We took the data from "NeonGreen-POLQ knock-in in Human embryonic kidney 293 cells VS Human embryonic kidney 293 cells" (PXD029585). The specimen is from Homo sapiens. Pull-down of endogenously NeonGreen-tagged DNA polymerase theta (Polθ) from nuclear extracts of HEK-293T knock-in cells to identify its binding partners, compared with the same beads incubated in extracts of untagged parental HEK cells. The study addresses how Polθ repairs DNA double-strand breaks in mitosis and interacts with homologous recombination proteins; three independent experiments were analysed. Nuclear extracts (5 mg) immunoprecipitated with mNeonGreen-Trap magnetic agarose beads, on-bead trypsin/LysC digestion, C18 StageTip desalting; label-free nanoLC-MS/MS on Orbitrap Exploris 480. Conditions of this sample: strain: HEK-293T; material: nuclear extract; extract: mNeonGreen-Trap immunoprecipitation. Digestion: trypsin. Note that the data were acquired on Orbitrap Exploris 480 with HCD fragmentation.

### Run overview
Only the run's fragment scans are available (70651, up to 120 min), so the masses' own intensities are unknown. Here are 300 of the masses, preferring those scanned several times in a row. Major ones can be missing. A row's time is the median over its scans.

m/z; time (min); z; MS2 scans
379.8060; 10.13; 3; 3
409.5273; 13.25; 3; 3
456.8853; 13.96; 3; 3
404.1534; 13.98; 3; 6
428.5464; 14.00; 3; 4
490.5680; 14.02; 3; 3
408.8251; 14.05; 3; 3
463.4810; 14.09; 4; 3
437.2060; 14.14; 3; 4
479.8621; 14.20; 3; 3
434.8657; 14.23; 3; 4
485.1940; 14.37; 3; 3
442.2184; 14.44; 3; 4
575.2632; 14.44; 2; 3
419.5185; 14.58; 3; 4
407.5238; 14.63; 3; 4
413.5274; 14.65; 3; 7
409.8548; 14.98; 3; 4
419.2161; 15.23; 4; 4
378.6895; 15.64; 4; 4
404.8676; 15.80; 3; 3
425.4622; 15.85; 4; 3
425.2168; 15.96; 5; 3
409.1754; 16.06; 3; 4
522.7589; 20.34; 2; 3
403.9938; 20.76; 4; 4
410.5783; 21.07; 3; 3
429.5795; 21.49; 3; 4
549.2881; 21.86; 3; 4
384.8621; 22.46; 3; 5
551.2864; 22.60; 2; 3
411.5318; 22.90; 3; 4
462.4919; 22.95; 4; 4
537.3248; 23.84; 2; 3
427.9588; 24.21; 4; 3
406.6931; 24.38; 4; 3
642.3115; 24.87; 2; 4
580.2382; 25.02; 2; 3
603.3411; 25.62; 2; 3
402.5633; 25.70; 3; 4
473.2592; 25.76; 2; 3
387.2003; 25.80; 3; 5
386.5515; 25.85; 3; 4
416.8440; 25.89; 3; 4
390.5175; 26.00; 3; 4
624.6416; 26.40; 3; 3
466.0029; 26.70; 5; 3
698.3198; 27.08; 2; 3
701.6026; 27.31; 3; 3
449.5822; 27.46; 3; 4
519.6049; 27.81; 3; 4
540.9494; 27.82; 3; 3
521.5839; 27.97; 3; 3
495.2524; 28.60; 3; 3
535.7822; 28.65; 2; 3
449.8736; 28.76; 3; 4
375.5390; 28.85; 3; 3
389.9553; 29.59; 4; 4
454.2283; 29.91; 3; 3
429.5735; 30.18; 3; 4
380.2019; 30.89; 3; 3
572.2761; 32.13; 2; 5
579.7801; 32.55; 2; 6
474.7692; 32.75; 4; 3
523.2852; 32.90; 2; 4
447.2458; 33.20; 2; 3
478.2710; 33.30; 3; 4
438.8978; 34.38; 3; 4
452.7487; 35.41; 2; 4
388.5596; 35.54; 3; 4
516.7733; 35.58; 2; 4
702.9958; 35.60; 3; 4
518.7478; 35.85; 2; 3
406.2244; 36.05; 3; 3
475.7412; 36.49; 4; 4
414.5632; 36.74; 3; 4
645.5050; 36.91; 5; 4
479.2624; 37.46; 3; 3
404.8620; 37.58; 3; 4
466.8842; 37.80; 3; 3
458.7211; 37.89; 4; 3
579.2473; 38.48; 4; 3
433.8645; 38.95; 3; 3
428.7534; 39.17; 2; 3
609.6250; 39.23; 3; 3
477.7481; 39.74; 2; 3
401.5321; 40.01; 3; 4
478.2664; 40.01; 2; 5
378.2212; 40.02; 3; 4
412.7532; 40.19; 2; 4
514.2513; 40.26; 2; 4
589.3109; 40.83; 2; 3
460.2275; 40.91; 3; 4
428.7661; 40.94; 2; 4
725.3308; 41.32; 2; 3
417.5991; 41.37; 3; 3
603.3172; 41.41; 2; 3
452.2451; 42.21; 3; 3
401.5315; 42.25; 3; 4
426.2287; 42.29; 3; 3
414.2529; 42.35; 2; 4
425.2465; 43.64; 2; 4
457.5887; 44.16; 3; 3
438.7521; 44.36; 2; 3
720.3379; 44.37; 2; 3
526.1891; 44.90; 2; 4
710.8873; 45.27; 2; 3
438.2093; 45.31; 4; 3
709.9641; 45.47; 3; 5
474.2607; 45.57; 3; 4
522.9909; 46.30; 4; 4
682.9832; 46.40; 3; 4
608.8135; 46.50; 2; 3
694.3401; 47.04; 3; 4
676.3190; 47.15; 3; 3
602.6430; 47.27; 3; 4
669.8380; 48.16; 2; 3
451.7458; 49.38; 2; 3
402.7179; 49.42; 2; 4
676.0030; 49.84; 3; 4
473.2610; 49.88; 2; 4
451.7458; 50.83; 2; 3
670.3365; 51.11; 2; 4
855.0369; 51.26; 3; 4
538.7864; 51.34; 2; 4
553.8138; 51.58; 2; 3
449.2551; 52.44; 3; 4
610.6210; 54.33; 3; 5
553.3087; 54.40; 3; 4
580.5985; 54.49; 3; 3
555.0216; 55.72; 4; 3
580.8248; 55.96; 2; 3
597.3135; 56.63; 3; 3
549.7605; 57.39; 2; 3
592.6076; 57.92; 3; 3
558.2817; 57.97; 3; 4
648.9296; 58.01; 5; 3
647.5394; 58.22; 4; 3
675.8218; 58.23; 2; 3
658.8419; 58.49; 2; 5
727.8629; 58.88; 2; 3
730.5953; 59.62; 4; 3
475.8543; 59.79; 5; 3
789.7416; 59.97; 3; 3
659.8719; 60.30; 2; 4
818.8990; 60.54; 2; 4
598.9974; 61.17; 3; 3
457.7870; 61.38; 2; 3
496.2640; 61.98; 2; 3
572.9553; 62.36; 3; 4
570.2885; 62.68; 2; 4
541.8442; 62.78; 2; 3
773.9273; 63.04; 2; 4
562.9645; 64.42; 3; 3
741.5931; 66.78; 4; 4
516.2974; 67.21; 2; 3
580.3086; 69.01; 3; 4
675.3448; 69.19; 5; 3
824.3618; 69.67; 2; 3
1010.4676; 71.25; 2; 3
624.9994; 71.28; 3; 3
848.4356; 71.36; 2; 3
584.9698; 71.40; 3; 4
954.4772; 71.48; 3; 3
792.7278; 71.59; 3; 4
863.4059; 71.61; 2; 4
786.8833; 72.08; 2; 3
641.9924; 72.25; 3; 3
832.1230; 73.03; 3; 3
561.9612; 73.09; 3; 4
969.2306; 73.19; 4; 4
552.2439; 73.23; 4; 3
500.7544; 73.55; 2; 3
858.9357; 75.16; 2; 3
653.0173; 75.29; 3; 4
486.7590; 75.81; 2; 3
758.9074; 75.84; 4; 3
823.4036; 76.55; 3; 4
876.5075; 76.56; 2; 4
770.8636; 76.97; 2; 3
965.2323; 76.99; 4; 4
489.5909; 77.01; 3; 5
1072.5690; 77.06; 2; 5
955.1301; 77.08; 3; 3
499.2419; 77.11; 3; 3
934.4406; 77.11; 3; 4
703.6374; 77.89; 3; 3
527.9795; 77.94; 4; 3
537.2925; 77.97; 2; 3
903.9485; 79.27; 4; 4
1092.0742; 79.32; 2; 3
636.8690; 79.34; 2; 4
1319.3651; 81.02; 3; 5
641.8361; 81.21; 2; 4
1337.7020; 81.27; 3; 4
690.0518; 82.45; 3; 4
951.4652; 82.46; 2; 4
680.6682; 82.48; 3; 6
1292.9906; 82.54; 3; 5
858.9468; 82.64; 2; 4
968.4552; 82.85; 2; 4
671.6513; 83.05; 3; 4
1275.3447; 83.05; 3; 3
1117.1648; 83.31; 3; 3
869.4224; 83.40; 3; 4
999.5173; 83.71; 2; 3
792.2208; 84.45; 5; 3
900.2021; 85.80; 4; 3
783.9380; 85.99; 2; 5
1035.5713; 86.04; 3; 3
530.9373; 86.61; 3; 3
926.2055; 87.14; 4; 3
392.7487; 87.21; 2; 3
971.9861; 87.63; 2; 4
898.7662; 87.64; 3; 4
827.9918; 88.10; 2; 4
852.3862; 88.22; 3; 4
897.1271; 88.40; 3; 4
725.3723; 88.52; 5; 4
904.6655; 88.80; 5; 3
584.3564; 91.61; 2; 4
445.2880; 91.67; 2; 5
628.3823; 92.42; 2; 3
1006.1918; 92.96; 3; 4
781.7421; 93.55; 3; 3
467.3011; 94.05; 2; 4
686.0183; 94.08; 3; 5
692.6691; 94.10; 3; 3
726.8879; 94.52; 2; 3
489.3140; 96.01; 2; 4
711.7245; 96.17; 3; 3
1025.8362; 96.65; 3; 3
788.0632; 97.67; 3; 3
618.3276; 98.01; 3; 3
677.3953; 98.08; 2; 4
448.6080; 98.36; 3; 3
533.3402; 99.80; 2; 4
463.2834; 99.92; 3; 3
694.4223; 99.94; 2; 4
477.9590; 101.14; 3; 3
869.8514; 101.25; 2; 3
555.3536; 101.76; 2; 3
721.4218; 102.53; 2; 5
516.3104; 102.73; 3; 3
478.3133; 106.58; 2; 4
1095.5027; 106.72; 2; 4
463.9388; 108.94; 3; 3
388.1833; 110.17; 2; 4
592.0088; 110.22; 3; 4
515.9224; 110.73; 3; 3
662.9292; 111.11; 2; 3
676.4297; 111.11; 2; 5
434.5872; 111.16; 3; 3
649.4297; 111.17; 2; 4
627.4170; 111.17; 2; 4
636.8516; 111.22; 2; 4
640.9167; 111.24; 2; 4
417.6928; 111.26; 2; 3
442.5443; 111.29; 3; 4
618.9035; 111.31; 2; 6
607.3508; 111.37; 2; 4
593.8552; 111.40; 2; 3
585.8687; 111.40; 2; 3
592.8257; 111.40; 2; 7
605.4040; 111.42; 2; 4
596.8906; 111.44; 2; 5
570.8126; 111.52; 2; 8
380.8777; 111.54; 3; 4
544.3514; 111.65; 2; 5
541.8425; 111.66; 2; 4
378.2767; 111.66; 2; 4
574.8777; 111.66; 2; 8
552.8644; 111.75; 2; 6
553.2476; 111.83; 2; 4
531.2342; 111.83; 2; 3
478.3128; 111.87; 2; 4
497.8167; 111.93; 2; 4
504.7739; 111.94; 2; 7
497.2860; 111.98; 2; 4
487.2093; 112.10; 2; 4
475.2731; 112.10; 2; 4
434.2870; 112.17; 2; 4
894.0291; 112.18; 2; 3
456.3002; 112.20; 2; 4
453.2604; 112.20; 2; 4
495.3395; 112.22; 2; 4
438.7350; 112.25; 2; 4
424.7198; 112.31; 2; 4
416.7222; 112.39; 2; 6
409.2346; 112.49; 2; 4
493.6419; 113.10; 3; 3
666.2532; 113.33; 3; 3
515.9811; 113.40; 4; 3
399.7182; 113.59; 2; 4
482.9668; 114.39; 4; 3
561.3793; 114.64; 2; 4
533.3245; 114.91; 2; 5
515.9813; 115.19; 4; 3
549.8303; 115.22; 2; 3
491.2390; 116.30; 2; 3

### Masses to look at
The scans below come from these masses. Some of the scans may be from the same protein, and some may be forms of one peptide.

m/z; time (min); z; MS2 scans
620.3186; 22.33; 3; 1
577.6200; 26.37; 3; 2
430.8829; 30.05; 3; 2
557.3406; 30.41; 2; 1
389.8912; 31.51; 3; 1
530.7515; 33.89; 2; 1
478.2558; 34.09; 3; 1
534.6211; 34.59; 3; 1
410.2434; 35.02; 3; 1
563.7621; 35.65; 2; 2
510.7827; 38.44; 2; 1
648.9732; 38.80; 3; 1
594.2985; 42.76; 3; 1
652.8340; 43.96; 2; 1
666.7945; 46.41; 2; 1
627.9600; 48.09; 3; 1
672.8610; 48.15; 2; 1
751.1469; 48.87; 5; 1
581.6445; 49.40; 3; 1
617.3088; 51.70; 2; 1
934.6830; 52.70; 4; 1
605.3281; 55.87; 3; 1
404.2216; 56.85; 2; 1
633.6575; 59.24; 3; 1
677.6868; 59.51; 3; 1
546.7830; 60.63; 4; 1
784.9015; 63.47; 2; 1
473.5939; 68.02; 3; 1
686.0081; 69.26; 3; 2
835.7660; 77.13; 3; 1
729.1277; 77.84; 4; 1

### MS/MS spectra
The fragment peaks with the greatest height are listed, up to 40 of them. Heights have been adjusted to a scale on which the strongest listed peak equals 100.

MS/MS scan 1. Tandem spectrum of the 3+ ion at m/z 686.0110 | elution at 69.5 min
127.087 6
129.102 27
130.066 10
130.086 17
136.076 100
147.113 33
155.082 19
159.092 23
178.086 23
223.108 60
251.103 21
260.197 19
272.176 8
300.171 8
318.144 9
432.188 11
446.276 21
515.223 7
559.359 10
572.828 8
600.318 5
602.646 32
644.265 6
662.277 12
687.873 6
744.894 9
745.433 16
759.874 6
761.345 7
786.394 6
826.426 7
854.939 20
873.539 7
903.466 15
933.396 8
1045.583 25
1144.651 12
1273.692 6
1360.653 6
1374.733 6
Sequence: YSPGYNTEVGDKWIWLK (prob. 0.99)
From: NADH dehydrogenase [ubiquinone] 1 alpha subcomplex subunit 10, mitochondrial (NDUFA10, O95299)
Peak identities: internal-PG-CO at 127.09, y1-H2O at 129.10, y1-NH3 at 130.09, immonium Y at 136.08, y1 at 147.11, internal-PG at 155.08, immonium W at 159.09, a2 at 223.11, b2 at 251.10, y2 at 260.20, internal-WI-CO at 272.18, internal-WI at 300.17, internal-PGY at 318.14, internal-PGYN at 432.19, y3 at 446.28, y4 at 559.36, y9++ at 572.83, y15+++ at 602.65, internal-PGYNTE at 662.28, y11++ at 687.87, y12++ at 744.89, y5 at 745.43, y13++ at 826.43, y14++ at 854.94, y6 at 873.54, y15++ at 903.47, y8 at 1045.58, y9 at 1144.65, y10 at 1273.69, y11 at 1374.73

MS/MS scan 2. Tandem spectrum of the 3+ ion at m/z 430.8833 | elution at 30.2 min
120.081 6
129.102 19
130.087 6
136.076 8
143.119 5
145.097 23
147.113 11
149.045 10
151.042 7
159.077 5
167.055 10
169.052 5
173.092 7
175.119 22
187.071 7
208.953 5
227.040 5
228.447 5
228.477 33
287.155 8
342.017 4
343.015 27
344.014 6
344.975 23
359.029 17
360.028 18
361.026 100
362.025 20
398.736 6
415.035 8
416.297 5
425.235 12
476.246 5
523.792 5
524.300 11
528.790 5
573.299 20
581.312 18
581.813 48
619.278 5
Sequence: M[+15.9949]KDDLVPETAR (prob. 0.90)
From: Zinc finger protein 512B (ZNF512B, Q96KM6)
Peak identities: y1 at 175.12, y5++ at 287.16, y4 at 476.25, y5 at 573.30, b5 at 619.28

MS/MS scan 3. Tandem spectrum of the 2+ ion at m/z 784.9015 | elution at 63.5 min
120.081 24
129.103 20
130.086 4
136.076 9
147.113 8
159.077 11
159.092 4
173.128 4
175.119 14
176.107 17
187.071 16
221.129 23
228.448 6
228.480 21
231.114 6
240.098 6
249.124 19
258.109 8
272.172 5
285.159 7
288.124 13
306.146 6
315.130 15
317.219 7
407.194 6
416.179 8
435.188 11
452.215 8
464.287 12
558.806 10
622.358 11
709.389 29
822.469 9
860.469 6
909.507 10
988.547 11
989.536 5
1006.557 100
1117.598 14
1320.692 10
Sequence: FTGEQPSISGTFGLK (prob. 0.99)
From: Zinc finger protein 512B (ZNF512B, Q96KM6)
Peak identities: immonium F at 120.08, y1-H2O at 129.10, y1-NH3 at 130.09, y1 at 147.11, internal-TG at 159.08, internal-GE at 187.07, a2 at 221.13, b2-H2O at 231.11, internal-EQ-H2O at 240.10, b2 at 249.12, internal-EQ at 258.11, b3 at 306.15, internal-GEQ at 315.13, y3 at 317.22, a4 at 407.19, internal-TGEQ at 416.18, b4 at 435.19, y4 at 464.29, y11-H2O++ at 558.81, y6 at 622.36, y7 at 709.39, y8 at 822.47, y9 at 909.51, y10-H2O at 988.55, y10-NH3 at 989.54, y10 at 1006.56, y11-NH3 at 1117.60, y13 at 1320.69

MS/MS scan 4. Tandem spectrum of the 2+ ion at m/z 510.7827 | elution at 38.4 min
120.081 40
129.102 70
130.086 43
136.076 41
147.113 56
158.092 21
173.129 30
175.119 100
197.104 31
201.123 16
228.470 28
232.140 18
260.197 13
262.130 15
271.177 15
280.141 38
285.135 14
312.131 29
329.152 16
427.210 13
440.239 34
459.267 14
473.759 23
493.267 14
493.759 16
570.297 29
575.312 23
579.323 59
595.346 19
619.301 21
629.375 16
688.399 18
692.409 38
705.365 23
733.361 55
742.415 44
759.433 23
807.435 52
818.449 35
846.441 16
Sequence: GRDLGAYLR (prob. 0.99)
From: Ubiquinol-cytochrome c reductase complex assembly factor 2 (UQCC2, Q9BRT2)
Peak identities: immonium Y at 136.08, y1-NH3 at 158.09, y1 at 175.12, b2-NH3 at 197.10, y2-NH3 at 271.18, b3-NH3 at 312.13, b3 at 329.15, y8-NH3++ at 473.76, b6 at 570.30, y5 at 579.32, y6 at 692.41, a7 at 705.37, b7 at 733.36, y7 at 807.44, a8 at 818.45, b8 at 846.44

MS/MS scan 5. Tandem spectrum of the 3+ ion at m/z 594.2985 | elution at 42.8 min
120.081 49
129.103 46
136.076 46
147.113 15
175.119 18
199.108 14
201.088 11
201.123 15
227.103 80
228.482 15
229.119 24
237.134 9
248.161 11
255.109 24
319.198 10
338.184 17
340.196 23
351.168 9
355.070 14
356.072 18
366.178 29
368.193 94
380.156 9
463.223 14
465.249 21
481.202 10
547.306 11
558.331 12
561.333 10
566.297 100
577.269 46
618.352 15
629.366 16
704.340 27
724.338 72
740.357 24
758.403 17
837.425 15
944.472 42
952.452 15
Sequence: KQTTVAEADIFNNSSR (prob. 0.99)
From: SMC5-SMC6 complex localization factor protein 2 (SLF2, Q8IX21)
Peak identities: b2-H2O++ at 120.08, y1 at 175.12, b3-H2O at 340.20, y4 at 463.22, b5 at 558.33, y5 at 577.27, b6 at 629.37, y6 at 724.34, b7 at 758.40, y7 at 837.43, b9 at 944.47, y8 at 952.45

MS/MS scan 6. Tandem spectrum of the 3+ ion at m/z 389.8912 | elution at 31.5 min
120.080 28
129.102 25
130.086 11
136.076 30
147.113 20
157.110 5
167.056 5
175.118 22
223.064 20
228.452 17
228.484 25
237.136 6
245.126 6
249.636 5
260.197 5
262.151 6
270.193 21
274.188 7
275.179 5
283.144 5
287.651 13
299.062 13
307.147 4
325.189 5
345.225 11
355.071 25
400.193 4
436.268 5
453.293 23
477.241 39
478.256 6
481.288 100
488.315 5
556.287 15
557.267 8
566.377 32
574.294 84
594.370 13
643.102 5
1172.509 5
Sequence: RLPNLPSQSR (prob. 0.99)
From: Zinc finger protein 638 (ZNF638, Q14966)
Peak identities: y1-H2O at 157.11, y1 at 175.12, y2-NH3 at 245.13, y2 at 262.15, b2 at 270.19, y5++ at 287.65, internal-LPN at 325.19, a4 at 453.29, y4 at 477.24, b4 at 481.29, y5-H2O at 556.29, y5-NH3 at 557.27, a5 at 566.38, y5 at 574.29, b5 at 594.37

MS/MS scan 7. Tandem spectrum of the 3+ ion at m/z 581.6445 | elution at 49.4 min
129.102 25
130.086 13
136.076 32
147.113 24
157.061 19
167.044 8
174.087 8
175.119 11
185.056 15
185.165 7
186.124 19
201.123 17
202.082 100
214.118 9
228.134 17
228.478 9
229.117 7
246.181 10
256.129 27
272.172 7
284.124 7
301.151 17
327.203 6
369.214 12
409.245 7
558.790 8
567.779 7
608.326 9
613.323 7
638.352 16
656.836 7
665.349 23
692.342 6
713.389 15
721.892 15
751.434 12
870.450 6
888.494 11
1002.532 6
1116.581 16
Sequence: SNVLNVNNHITQYVK (prob. 0.99)
From: Kinesin-like protein KIF18A (KIF18A, Q8NI77)
Peak identities: y1-H2O at 129.10, y1-NH3 at 130.09, immonium Y at 136.08, y1 at 147.11, a2 at 174.09, b2-NH3 at 185.06, internal-NV-CO at 186.12, b2 at 202.08, internal-NV at 214.12, internal-LN at 228.13, y2 at 246.18, b3-NH3 at 284.12, b3 at 301.15, internal-NVL at 327.20, y3 at 409.25, y9++ at 558.79, y10++ at 608.33, y5 at 638.35, y11-NH3++ at 656.84, y11++ at 665.35, y12++ at 721.89, y6 at 751.43, y7 at 888.49, y8 at 1002.53, y9 at 1116.58

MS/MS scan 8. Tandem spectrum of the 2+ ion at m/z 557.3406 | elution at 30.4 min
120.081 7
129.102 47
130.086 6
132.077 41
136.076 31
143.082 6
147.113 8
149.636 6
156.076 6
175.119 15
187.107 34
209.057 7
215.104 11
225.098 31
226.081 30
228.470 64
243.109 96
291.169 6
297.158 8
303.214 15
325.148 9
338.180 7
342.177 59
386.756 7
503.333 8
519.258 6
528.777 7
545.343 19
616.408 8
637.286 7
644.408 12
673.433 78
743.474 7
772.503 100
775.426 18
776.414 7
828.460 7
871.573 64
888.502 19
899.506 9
Sequence: NQVVGLVTRK (prob. 0.99)
From: H(+)/Cl(-) exchange transporter 7 (CLCN7, P51798)
Peak identities: y1-H2O at 129.10, y1-NH3 at 130.09, y1 at 147.11, b2-H2O at 225.10, b2-NH3 at 226.08, b2 at 243.11, y2 at 303.21, b3-NH3 at 325.15, b3 at 342.18, y7++ at 386.76, y4 at 503.33, y5 at 616.41, y6 at 673.43, y7 at 772.50, y8 at 871.57

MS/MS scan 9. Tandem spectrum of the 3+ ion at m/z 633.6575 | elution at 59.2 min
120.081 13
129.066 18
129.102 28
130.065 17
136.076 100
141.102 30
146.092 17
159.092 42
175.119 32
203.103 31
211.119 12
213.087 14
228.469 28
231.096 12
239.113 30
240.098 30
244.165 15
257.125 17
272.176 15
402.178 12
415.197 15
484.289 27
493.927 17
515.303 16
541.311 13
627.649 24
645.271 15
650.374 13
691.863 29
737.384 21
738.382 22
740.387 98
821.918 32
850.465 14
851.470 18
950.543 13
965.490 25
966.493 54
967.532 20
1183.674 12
Sequence: QQYPDWNPEILPSRR (prob. 0.99)
From: Zinc finger protein 638 (ZNF638, Q14966)
Peak identities: immonium Y at 136.08, immonium W at 159.09, y1 at 175.12, internal-PD at 213.09, b2-H2O at 239.11, b2-NH3 at 240.10, b2 at 257.13, b3-H2O at 402.18, y8++ at 484.29, y12+++ at 493.93, y4 at 515.30, y9++ at 541.31, precursor-H2O+++ at 627.65, y11++ at 691.86, y12++ at 740.39, y13++ at 821.92, y8-NH3 at 950.54
Probably co-isolated: LWDLTTGTTTR (2+, m/z 632.83): b3 at 415.20, y7 at 737.38, y8 at 850.47, y9 at 965.49

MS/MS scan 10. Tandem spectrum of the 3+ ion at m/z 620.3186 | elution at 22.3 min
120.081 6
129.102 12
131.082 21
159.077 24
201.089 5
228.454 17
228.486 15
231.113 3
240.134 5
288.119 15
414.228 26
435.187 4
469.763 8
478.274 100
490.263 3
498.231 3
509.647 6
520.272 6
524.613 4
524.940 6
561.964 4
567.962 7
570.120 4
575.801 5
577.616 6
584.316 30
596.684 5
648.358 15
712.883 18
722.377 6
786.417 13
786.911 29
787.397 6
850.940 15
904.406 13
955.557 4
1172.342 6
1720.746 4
Sequence: SAEFEKPDPTRNPSRK (prob. 0.90)
From: Zinc finger CCHC domain-containing protein 17 (ZCCHC17, Q9NP64)
Peak identities: immonium F at 120.08, y1-H2O at 129.10, a2 at 131.08, b2 at 159.08, b3 at 288.12, b4 at 435.19, y8-NH3++ at 469.76, y8++ at 478.27, y13+++ at 524.61, y10-NH3++ at 575.80, y10++ at 584.32, y11++ at 648.36, y12++ at 712.88, y13++ at 786.42, y14++ at 850.94, b8 at 904.41

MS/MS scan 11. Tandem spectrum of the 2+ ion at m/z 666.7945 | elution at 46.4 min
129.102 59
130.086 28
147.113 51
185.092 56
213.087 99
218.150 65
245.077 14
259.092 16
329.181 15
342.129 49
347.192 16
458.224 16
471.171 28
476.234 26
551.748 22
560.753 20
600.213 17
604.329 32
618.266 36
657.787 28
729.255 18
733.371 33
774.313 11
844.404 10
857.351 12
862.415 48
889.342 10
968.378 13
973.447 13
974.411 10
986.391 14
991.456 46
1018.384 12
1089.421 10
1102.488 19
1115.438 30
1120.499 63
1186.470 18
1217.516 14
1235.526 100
Sequence: PDEEEEKEEAK (prob. 0.99)
From: Zinc finger CCHC domain-containing protein 17 (ZCCHC17, Q9NP64)
Peak identities: y1-H2O at 129.10, y1-NH3 at 130.09, y1 at 147.11, a2 at 185.09, b2 at 213.09, y2 at 218.15, internal-DE at 245.08, internal-EE at 259.09, y3-H2O at 329.18, b3 at 342.13, y3 at 347.19, y4-H2O at 458.22, b4 at 471.17, y4 at 476.23, y9-H2O++ at 551.75, y9++ at 560.75, b5 at 600.21, y5 at 604.33, y10++ at 618.27, precursor-H2O++ at 657.79, b6 at 729.26, y6 at 733.37, y7-H2O at 844.40, b7 at 857.35, y7 at 862.42, b8-H2O at 968.38, y8-H2O at 973.45, b8 at 986.39, y8 at 991.46, y9-H2O at 1102.49, b9 at 1115.44, y9 at 1120.50, b10 at 1186.47, y10-H2O at 1217.52, y10 at 1235.53

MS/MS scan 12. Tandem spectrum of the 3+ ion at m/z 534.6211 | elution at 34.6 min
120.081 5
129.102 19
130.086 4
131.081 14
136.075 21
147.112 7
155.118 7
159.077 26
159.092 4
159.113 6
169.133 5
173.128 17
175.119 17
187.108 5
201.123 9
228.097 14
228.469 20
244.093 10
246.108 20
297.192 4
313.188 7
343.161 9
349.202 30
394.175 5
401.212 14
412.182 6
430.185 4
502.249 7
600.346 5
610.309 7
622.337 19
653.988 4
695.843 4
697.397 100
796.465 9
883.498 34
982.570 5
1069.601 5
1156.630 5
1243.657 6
Sequence: TGSISSSVSVPAKPER (prob. 0.99)
From: Zinc finger CCCH domain-containing protein 14 (ZC3H14, Q6PJT7)
Peak identities: a2 at 131.08, b2 at 159.08, internal-SV-CO at 159.11, internal-SI-CO at 173.13, y1 at 175.12, internal-SV at 187.11, internal-SI at 201.12, b3-H2O at 228.10, b3 at 246.11, internal-PAK at 297.19, y6++ at 349.20, y3 at 401.21, y5 at 600.35, y12++ at 622.34, y6 at 697.40, y7 at 796.47, y8 at 883.50, y9 at 982.57, y10 at 1069.60, y11 at 1156.63, y12 at 1243.66

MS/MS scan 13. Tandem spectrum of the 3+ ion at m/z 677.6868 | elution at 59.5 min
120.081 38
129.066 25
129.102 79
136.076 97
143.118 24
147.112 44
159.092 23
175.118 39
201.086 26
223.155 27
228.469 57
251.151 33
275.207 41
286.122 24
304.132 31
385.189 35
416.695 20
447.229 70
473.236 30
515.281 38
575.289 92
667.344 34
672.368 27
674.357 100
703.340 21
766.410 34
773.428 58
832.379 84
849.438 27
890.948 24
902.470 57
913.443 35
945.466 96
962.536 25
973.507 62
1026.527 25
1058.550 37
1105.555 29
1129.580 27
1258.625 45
Sequence: TRTSQEELLAEVVQGQSR (prob. 0.99)
From: Zinc finger CCCH domain-containing protein 14 (ZC3H14, Q6PJT7)
Peak identities: y1 at 175.12, internal-AE at 201.09, b7++ at 416.70, y4 at 447.23, b8++ at 473.24, y5 at 575.29, y6 at 674.36, b6 at 703.34, y7 at 773.43, b7 at 832.38, y8 at 902.47, b8 at 945.47, y9 at 973.51, b9 at 1058.55, b10 at 1129.58, b11 at 1258.63

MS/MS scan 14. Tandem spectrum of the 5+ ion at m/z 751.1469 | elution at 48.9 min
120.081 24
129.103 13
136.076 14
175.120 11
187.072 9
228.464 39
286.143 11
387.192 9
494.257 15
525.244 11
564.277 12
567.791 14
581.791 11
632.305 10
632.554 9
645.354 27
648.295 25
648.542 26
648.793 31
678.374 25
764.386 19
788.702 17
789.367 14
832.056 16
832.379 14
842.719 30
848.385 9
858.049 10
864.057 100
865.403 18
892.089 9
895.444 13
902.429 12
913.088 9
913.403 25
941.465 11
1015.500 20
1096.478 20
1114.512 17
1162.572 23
Sequence: KEKEEEELFPESERPEM[+15.9949]LSEQEHMSISGSSAR (prob. 0.80); KEKEEEELFPESERPEMLSEQEHM[+15.9949]SISGSSAR (prob. 0.05)
From: Poly(U)-binding-splicing factor PUF60 (PUF60, Q9UHX1)
Peak identities under the best match: immonium F at 120.08, y1 at 175.12, b6++ at 387.19, y6 at 564.28, b9++ at 581.79, y8 at 764.39, y21+++ at 788.70, y23+++ at 864.06, y9 at 895.44, b7 at 902.43, y24+++ at 913.09, b8 at 1015.50, b9 at 1162.57

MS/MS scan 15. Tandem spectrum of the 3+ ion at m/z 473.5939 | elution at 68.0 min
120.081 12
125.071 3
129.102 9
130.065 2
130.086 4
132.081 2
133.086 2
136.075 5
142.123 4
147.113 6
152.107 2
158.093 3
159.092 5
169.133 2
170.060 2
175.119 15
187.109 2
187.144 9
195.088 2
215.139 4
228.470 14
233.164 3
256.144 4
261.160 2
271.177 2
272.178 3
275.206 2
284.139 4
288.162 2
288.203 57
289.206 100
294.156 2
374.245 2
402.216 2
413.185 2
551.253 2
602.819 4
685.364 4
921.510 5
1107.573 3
Sequence: LTPWEQFLEKK (prob. 0.99)
From: ESF1 homolog (ESF1, Q9H501)
Peak identities: immonium F at 120.08, y1-H2O at 129.10, y1-NH3 at 130.09, y1 at 147.11, immonium W at 159.09, a2 at 187.14, b2 at 215.14, y2 at 275.21, y9+++ at 402.22, y9++ at 602.82, y7 at 921.51, y8 at 1107.57

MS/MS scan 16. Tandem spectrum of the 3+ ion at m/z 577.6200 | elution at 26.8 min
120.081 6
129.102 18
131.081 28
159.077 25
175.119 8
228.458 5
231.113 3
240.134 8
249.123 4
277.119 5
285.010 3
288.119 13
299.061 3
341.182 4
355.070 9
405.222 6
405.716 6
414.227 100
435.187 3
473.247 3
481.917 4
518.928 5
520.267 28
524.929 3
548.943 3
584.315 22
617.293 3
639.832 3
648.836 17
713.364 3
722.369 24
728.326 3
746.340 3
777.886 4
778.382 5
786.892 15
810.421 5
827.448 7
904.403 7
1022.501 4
Relative to scan 10, this peptide measures about 128.10 Da lighter. Recurring here: that scan's b2, b3, b4 and b8. Moved by the same mass, divided by the ion's charge: scan 10's y8++ to 414.23 (y7++ here), y10++ to 520.27 (y9++ here), y11++ to 584.32 (y10++ here), y12++ to 648.84 (y11++ here), y13++ to 722.37 (y12++ here).
Sequence: SAEFEKPDPTRNPSR (prob. 0.99)
From: Zinc finger CCHC domain-containing protein 17 (ZCCHC17, Q9NP64)
Peak identities: immonium F at 120.08, a2 at 131.08, b2 at 159.08, y1 at 175.12, internal-EF-CO at 249.12, internal-EF at 277.12, b3 at 288.12, internal-KPD at 341.18, y7-H2O++ at 405.22, y7-NH3++ at 405.72, y7++ at 414.23, b4 at 435.19, y4 at 473.25, y12+++ at 481.92, y9++ at 520.27, y13+++ at 524.93, y10++ at 584.32, y11-H2O++ at 639.83, y11++ at 648.84, y6-NH3 at 713.36, y12++ at 722.37, y13-H2O++ at 777.89, y13-NH3++ at 778.38, y13++ at 786.89, y7-NH3 at 810.42, y7 at 827.45, b8 at 904.40, y9-NH3 at 1022.50

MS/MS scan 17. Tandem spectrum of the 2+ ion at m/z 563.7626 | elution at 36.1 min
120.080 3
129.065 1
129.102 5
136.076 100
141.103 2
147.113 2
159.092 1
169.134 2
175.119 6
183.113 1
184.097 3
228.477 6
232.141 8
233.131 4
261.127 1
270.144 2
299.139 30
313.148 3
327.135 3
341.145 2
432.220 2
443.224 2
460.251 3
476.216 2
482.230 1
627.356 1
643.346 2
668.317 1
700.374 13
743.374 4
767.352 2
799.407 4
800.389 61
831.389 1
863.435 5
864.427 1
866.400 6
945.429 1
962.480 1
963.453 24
Sequence: M[+15.9949]ISQEEFAR (prob. 0.90)
From: Lysophospholipid acyltransferase LPCAT4 (LPCAT4, Q643R3)
Peak identities: immonium F at 120.08, y1 at 175.12, a2 at 233.13, b2 at 261.13, b4 at 476.22, y7 at 866.40

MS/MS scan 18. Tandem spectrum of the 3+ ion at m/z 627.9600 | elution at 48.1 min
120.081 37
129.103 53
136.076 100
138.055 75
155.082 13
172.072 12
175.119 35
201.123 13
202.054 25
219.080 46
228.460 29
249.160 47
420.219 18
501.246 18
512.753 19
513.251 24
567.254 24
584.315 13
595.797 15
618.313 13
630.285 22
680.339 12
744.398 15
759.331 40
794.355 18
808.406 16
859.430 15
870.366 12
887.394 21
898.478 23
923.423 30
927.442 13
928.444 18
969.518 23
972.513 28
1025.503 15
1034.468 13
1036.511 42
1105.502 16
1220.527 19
Sequence: LYQEKDAFQEEYYR (prob. 0.99)
From: 1-acyl-sn-glycerol-3-phosphate acyltransferase delta (AGPAT4, Q9NRZ5)
Peak identities: immonium F at 120.08, immonium Y at 136.08, y1 at 175.12, a2 at 249.16, y3 at 501.25, y4 at 630.29, y5 at 759.33, y12-H2O++ at 794.36, y6-NH3 at 870.37, y6 at 887.39, y7 at 1034.47, y8 at 1105.50, y9 at 1220.53
Probably co-isolated: AM[+15.9949]LDQLM[+15.9949]GTSR (2+, m/z 627.79): b2 at 219.08, y4 at 420.22, y5 at 567.25, y6 at 680.34, y7 at 808.41, y8 at 923.42, y9 at 1036.51

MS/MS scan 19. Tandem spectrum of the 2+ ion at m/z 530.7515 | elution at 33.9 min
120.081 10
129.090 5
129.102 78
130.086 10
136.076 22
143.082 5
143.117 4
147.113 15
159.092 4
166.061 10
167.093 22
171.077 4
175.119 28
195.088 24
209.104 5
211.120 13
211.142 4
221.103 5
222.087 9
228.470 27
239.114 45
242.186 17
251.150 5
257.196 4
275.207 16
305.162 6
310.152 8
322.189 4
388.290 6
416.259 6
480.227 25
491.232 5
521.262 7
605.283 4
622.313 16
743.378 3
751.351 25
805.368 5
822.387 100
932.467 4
Sequence: THAENWFR (prob. 0.99)
From: Zinc finger protein 512B (ZNF512B, Q96KM6)
Peak identities: immonium F at 120.08, immonium W at 159.09, y1 at 175.12, internal-HA at 209.10, a2 at 211.12, b2-H2O at 221.10, b2 at 239.11, y2-NH3 at 305.16, b3 at 310.15, y2 at 322.19, y7++ at 480.23, y4-NH3 at 605.28, y4 at 622.31, y5 at 751.35, y6-NH3 at 805.37, y6 at 822.39

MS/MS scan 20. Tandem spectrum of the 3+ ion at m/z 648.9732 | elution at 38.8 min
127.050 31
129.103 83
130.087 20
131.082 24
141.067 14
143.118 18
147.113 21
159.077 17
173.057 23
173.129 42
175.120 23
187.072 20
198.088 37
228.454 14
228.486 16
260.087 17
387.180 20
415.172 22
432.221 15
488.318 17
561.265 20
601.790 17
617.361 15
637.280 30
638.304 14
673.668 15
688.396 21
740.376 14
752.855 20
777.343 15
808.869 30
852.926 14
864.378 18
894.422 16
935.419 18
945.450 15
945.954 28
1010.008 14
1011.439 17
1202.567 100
Sequence: GTGLGYGHPGLASSEEAEGR (prob. 0.90)
From: RNA-binding protein 6 (RBM6, P78332)
Peak identities: a2 at 131.08, b2-H2O at 141.07, b2 at 159.08, y1 at 175.12, b3-H2O at 198.09, internal-GYGH at 415.17, y4 at 432.22, y5 at 561.27, y12++ at 601.79, y7 at 777.34, y16++ at 808.87, y8 at 864.38, y9 at 935.42, y12 at 1202.57

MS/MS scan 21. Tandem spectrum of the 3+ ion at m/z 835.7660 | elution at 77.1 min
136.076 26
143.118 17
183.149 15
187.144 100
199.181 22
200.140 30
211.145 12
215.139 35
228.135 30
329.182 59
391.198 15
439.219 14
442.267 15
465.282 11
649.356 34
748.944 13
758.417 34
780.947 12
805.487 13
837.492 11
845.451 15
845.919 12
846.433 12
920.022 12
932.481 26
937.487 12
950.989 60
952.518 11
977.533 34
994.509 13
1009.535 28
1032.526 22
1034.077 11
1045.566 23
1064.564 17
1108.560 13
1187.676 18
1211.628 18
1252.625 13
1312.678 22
Sequence: TINLYPLTNYTFGTKEPLYEK (prob. 0.99)
From: Cleavage and polyadenylation specificity factor subunit 5 (NUDT21, O43809)
Peak identities: immonium Y at 136.08, internal-PL-CO at 183.15, a2 at 187.14, internal-IN-CO at 200.14, internal-PL at 211.15, b2 at 215.14, internal-IN at 228.14, b3 at 329.18, internal-NLY at 391.20, y3 at 439.22, b4 at 442.27, y5 at 649.36, y14++ at 845.92, y16++ at 950.99, y17++ at 1032.53, y9 at 1064.56, y10 at 1211.63, y11 at 1312.68

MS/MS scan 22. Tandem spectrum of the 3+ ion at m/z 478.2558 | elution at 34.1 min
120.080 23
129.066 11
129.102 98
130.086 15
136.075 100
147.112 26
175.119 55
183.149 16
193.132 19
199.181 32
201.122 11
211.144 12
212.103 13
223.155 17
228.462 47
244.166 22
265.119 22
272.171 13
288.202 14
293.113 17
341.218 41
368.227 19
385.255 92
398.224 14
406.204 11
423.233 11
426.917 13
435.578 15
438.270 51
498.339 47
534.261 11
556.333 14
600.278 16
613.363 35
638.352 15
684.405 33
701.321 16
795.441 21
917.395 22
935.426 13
Sequence: KNYQSQADIPIR (prob. 0.99)
From: Zinc finger protein 638 (ZNF638, Q14966)
Peak identities: immonium Y at 136.08, y1 at 175.12, internal-IP-CO at 183.15, y3++ at 193.13, internal-IP at 211.14, y2 at 288.20, y3-NH3 at 368.23, y3 at 385.26, y7-NH3++ at 398.22, b3 at 406.20, y4 at 498.34, b4 at 534.26, y5 at 613.36, y6 at 684.41, y7-NH3 at 795.44, b8-H2O at 917.40, b8 at 935.43

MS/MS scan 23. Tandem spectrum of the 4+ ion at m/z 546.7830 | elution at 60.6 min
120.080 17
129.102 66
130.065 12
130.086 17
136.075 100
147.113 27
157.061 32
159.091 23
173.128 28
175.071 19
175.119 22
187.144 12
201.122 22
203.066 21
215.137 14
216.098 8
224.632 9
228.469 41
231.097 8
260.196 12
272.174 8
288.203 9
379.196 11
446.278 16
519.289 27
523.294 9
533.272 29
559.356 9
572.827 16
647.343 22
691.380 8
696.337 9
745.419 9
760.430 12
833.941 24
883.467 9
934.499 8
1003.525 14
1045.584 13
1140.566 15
Compared with scan 1, this peptide measures about 128.09 Da heavier. The peaks in common include that scan's y1, y2, y3, y4, y8 and y9++. Shifted by that mass: that scan's b2 to 379.20 (b3 here).
Sequence: KYSPGYNTEVGDKWIWLK (prob. 0.99)
From: NADH dehydrogenase [ubiquinone] 1 alpha subcomplex subunit 10, mitochondrial (NDUFA10, O95299)
Peak identities: y1-H2O at 129.10, y1-NH3 at 130.09, immonium Y at 136.08, y1 at 147.11, immonium W at 159.09, y2 at 260.20, b3 at 379.20, y3 at 446.28, y8++ at 523.29, b5 at 533.27, y4 at 559.36, y9++ at 572.83, b6 at 696.34, y8 at 1045.58

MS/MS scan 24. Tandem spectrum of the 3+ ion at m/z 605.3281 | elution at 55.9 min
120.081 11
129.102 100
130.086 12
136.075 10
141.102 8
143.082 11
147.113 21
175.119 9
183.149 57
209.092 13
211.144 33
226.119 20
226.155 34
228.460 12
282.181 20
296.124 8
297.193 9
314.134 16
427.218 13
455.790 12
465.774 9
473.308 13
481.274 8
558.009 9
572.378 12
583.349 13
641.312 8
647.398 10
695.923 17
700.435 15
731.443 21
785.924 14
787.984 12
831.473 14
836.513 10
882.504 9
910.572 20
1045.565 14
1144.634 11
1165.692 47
Sequence: DKPSEIVDVGDKVWVK (prob. 0.90)
From: Zinc finger CCHC domain-containing protein 17 (ZCCHC17, Q9NP64)
Peak identities: y1-H2O at 129.10, y1-NH3 at 130.09, y1 at 147.11, b2-H2O at 226.12, y8++ at 465.77, y14++ at 785.92, y7 at 831.47, y9 at 1045.57, y10 at 1144.63

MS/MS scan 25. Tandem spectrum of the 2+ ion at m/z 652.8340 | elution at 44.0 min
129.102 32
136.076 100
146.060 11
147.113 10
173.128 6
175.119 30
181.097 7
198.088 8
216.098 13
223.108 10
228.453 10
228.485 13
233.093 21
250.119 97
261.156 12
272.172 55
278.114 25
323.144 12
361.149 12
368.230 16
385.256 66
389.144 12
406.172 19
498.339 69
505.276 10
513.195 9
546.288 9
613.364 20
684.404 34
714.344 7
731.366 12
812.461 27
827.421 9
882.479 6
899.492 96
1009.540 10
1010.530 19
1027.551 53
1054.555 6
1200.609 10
Relative to scan 22, this peptide measures about 128.09 Da lighter. Shared peaks include that scan's y1, y3, y4, y5 and y6. Shifted by that mass: scan 22's b3 to 278.11 (b2 here), b4 to 406.17 (b3 here).
Sequence: NYQSQADIPIR (prob. 0.99)
From: Zinc finger protein 638 (ZNF638, Q14966)
Peak identities: immonium Y at 136.08, y1 at 175.12, internal-QS-H2O at 198.09, internal-QS at 216.10, a2 at 250.12, b2 at 278.11, y3-NH3 at 368.23, y3 at 385.26, b3-NH3 at 389.14, b3 at 406.17, y4 at 498.34, y9-H2O++ at 505.28, y5 at 613.36, y6 at 684.40, y7 at 812.46, y8 at 899.49, y9-H2O at 1009.54, y9-NH3 at 1010.53, y9 at 1027.55

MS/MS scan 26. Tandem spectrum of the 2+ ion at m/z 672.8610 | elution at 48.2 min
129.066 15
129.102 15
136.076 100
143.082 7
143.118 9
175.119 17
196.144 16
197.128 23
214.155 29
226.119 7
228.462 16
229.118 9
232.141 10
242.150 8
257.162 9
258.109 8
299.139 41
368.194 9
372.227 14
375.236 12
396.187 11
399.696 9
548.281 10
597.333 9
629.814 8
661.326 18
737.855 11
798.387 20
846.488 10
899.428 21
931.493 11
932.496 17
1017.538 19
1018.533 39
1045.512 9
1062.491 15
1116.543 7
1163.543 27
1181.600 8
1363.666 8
Sequence: QELITYPQPQK (prob. 0.40)
From: RNA-binding protein 6 (RBM6, P78332), if the peptide is right
Peak identities: y1-H2O at 129.10, immonium Y at 136.08, y2-H2O at 257.16, b2 at 258.11, y3 at 372.23, y5 at 597.33, b10-NH3 at 1181.60
Probably co-isolated: QIGGGIQSITYTHNGDISR (3+, m/z 673.01): y1 at 175.12, b2 at 242.15, y3 at 375.24, y6 at 661.33, y7 at 798.39, y8 at 899.43, y9 at 1062.49, y10 at 1163.54, y12 at 1363.67

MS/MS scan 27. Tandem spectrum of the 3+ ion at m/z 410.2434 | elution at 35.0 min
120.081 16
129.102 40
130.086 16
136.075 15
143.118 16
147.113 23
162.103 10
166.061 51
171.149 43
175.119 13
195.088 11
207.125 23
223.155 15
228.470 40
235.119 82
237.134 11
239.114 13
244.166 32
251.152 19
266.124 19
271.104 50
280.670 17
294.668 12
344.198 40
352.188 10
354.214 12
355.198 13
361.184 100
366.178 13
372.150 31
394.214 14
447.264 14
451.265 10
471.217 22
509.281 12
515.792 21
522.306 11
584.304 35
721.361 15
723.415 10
Sequence: VVHGLTLHQPK (prob. 0.99)
From: Kinesin-like protein KIF18A (KIF18A, Q8NI77)
Peak identities: y1-H2O at 129.10, y1-NH3 at 130.09, y1 at 147.11, a2 at 171.15, y2 at 244.17, y9+++ at 344.20, y3-H2O at 354.21, y3-NH3 at 355.20, y8++ at 447.26, y4 at 509.28, y9++ at 515.79, y6 at 723.42

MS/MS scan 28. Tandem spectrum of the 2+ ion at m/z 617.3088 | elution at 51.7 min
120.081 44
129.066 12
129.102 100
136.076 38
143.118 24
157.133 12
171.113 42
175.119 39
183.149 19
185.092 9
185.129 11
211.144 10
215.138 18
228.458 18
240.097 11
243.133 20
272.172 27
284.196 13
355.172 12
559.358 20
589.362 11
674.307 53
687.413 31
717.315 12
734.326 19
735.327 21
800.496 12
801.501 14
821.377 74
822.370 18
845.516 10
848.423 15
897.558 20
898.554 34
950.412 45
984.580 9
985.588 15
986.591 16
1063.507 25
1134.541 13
Sequence: VALEFGSEEPR (prob. 0.99)
From: Transcription termination factor 2 (TTF2, Q9UNY4)
Peak identities: immonium F at 120.08, a2 at 143.12, internal-AL-CO at 157.13, b2 at 171.11, y1 at 175.12, internal-AL at 185.13, internal-LE-CO at 215.14, internal-LE at 243.13, y2 at 272.17, b3 at 284.20, y6 at 674.31, y7 at 821.38, y8 at 950.41, y9 at 1063.51, y10 at 1134.54

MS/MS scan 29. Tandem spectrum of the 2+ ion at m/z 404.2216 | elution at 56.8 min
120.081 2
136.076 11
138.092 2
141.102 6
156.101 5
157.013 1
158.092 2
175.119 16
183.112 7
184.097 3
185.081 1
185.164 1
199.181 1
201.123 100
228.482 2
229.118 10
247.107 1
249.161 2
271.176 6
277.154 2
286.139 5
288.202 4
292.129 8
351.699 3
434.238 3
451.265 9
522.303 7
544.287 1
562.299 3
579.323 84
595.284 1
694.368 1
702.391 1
Sequence: DLGAYLR (prob. 0.99)
From: Ubiquinol-cytochrome c reductase complex assembly factor 2 (UQCC2, Q9BRT2)
Peak identities: immonium Y at 136.08, y1-NH3 at 158.09, y1 at 175.12, a2 at 201.12, b2 at 229.12, internal-YL-CO at 249.16, y2-NH3 at 271.18, internal-YL at 277.15, b3 at 286.14, y2 at 288.20, internal-GAY at 292.13, y3-NH3 at 434.24, y3 at 451.27, y4 at 522.30, y5-NH3 at 562.30, y5 at 579.32

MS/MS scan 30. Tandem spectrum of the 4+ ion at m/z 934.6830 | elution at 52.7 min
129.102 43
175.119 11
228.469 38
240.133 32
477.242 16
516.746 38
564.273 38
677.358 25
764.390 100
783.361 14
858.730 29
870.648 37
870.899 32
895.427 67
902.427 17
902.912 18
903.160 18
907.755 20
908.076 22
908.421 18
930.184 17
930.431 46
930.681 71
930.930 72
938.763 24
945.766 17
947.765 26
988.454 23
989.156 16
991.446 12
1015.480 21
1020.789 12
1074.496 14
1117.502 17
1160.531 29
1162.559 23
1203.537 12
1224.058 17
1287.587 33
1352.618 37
Sequence: KEKEEEELFPESERPEMLSEQEHMSISGSSAR (prob. 0.90)
From: Poly(U)-binding-splicing factor PUF60 (PUF60, Q9UHX1)
Peak identities: y1 at 175.12, b2-H2O at 240.13, y5 at 477.24, y10++ at 516.75, y6 at 564.27, y7 at 677.36, y8 at 764.39, y21+++ at 783.36, y23+++ at 858.73, y9 at 895.43, b7 at 902.43, y24+++ at 907.76, precursor-H2O++++ at 930.18, precursor-NH3++++ at 930.43, precursor-NH3++++ iso1 at 930.68, y17-H2O++ at 930.93, b23+++ at 947.77, y18++ at 988.45, b24+++ at 991.45, b8 at 1015.48, y28+++ at 1074.50, y29+++ at 1117.50, b9 at 1162.56, b20++ at 1224.06, y23++ at 1287.59, b22++ at 1352.62

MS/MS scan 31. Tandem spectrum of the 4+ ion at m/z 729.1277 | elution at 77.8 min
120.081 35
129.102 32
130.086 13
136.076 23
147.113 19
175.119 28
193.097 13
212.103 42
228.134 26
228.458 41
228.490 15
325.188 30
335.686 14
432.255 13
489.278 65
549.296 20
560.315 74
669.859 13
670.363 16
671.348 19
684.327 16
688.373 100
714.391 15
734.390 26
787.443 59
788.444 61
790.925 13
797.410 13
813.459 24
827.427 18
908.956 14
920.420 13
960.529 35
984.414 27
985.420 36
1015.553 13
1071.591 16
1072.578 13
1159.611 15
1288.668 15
Sequence: RTSAQVAVFHLQEIAEDELARDWTK (prob. 0.90)
From: Zinc finger protein 512B (ZNF512B, Q96KM6)
Peak identities: immonium F at 120.08, y1-H2O at 129.10, y1-NH3 at 130.09, y1 at 147.11, b10++ at 549.30, b7 at 714.39, b13++ at 734.39, b14++ at 790.93, b8 at 813.46, b22+++ at 827.43, y15++ at 908.96, b9 at 960.53

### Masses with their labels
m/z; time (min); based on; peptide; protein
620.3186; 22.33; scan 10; SAEFEKPDPTRNPSRK; ZCCHC17
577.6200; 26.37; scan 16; SAEFEKPDPTRNPSR; ZCCHC17
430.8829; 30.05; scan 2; M[+15.9949]KDDLVPETAR; ZNF512B
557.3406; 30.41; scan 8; NQVVGLVTRK; CLCN7
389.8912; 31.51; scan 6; RLPNLPSQSR; ZNF638
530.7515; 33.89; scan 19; THAENWFR; ZNF512B
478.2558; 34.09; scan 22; KNYQSQADIPIR; ZNF638
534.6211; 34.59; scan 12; TGSISSSVSVPAKPER; ZC3H14
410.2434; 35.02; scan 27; VVHGLTLHQPK; KIF18A
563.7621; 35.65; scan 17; M[+15.9949]ISQEEFAR; LPCAT4
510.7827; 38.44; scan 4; GRDLGAYLR; UQCC2
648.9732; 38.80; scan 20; GTGLGYGHPGLASSEEAEGR; RBM6
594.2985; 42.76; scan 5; KQTTVAEADIFNNSSR; SLF2
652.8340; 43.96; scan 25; NYQSQADIPIR; ZNF638
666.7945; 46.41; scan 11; PDEEEEKEEAK; ZCCHC17
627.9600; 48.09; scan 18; LYQEKDAFQEEYYR; AGPAT4
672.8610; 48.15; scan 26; QELITYPQPQK (only a guess); RBM6, if the peptide is right
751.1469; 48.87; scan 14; KEKEEEELFPESERPEM[+15.9949]LSEQEHMSISGSSAR (site uncertain); PUF60
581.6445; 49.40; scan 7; SNVLNVNNHITQYVK; KIF18A
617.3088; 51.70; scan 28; VALEFGSEEPR; TTF2
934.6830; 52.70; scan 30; KEKEEEELFPESERPEMLSEQEHMSISGSSAR; PUF60
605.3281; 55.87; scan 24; DKPSEIVDVGDKVWVK; ZCCHC17
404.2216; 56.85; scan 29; DLGAYLR; UQCC2
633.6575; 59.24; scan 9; QQYPDWNPEILPSRR; ZNF638
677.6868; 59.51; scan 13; TRTSQEELLAEVVQGQSR; ZC3H14
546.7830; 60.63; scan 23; KYSPGYNTEVGDKWIWLK; NDUFA10
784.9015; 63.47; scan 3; FTGEQPSISGTFGLK; ZNF512B
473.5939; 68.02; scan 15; LTPWEQFLEKK; ESF1
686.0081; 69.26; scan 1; YSPGYNTEVGDKWIWLK; NDUFA10
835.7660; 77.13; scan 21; TINLYPLTNYTFGTKEPLYEK; NUDT21
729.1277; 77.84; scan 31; RTSAQVAVFHLQEIAEDELARDWTK; ZNF512B

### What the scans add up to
- Scans 1 and 23: 2 peptides of NADH dehydrogenase [ubiquinone] 1 alpha subcomplex subunit 10, mitochondrial (NDUFA10, O95299). These scans cover residues 338-355 of its 355 residues.
- Scans 2, 3, 19 and 31: 4 peptides of Zinc finger protein 512B (ZNF512B, Q96KM6). These scans cover residues 430-444, 684-708, 711-721 and 806-813 of its 892 residues.
- Scans 4 and 29: 2 peptides of Ubiquinol-cytochrome c reductase complex assembly factor 2 (UQCC2, Q9BRT2). These scans cover residues 24-32 of its 126 residues.
- Scans 6, 9, 22 and 25: 4 peptides of Zinc finger protein 638 (ZNF638, Q14966). These scans cover residues 185-194, 371-382 and 459-473 of its 1978 residues.
- Scans 7 and 27: 2 peptides of Kinesin-like protein KIF18A (KIF18A, Q8NI77). These scans cover residues 188-198 and 361-375 of its 898 residues.
- Scans 10, 11, 16 and 24: 4 peptides of Zinc finger CCHC domain-containing protein 17 (ZCCHC17, Q9NP64). These scans cover residues 55-70 and 159-185 of its 241 residues.
- Scans 12 and 13: 2 peptides of Zinc finger CCCH domain-containing protein 14 (ZC3H14, Q6PJT7). These scans cover residues 325-340 and 387-404 of its 736 residues.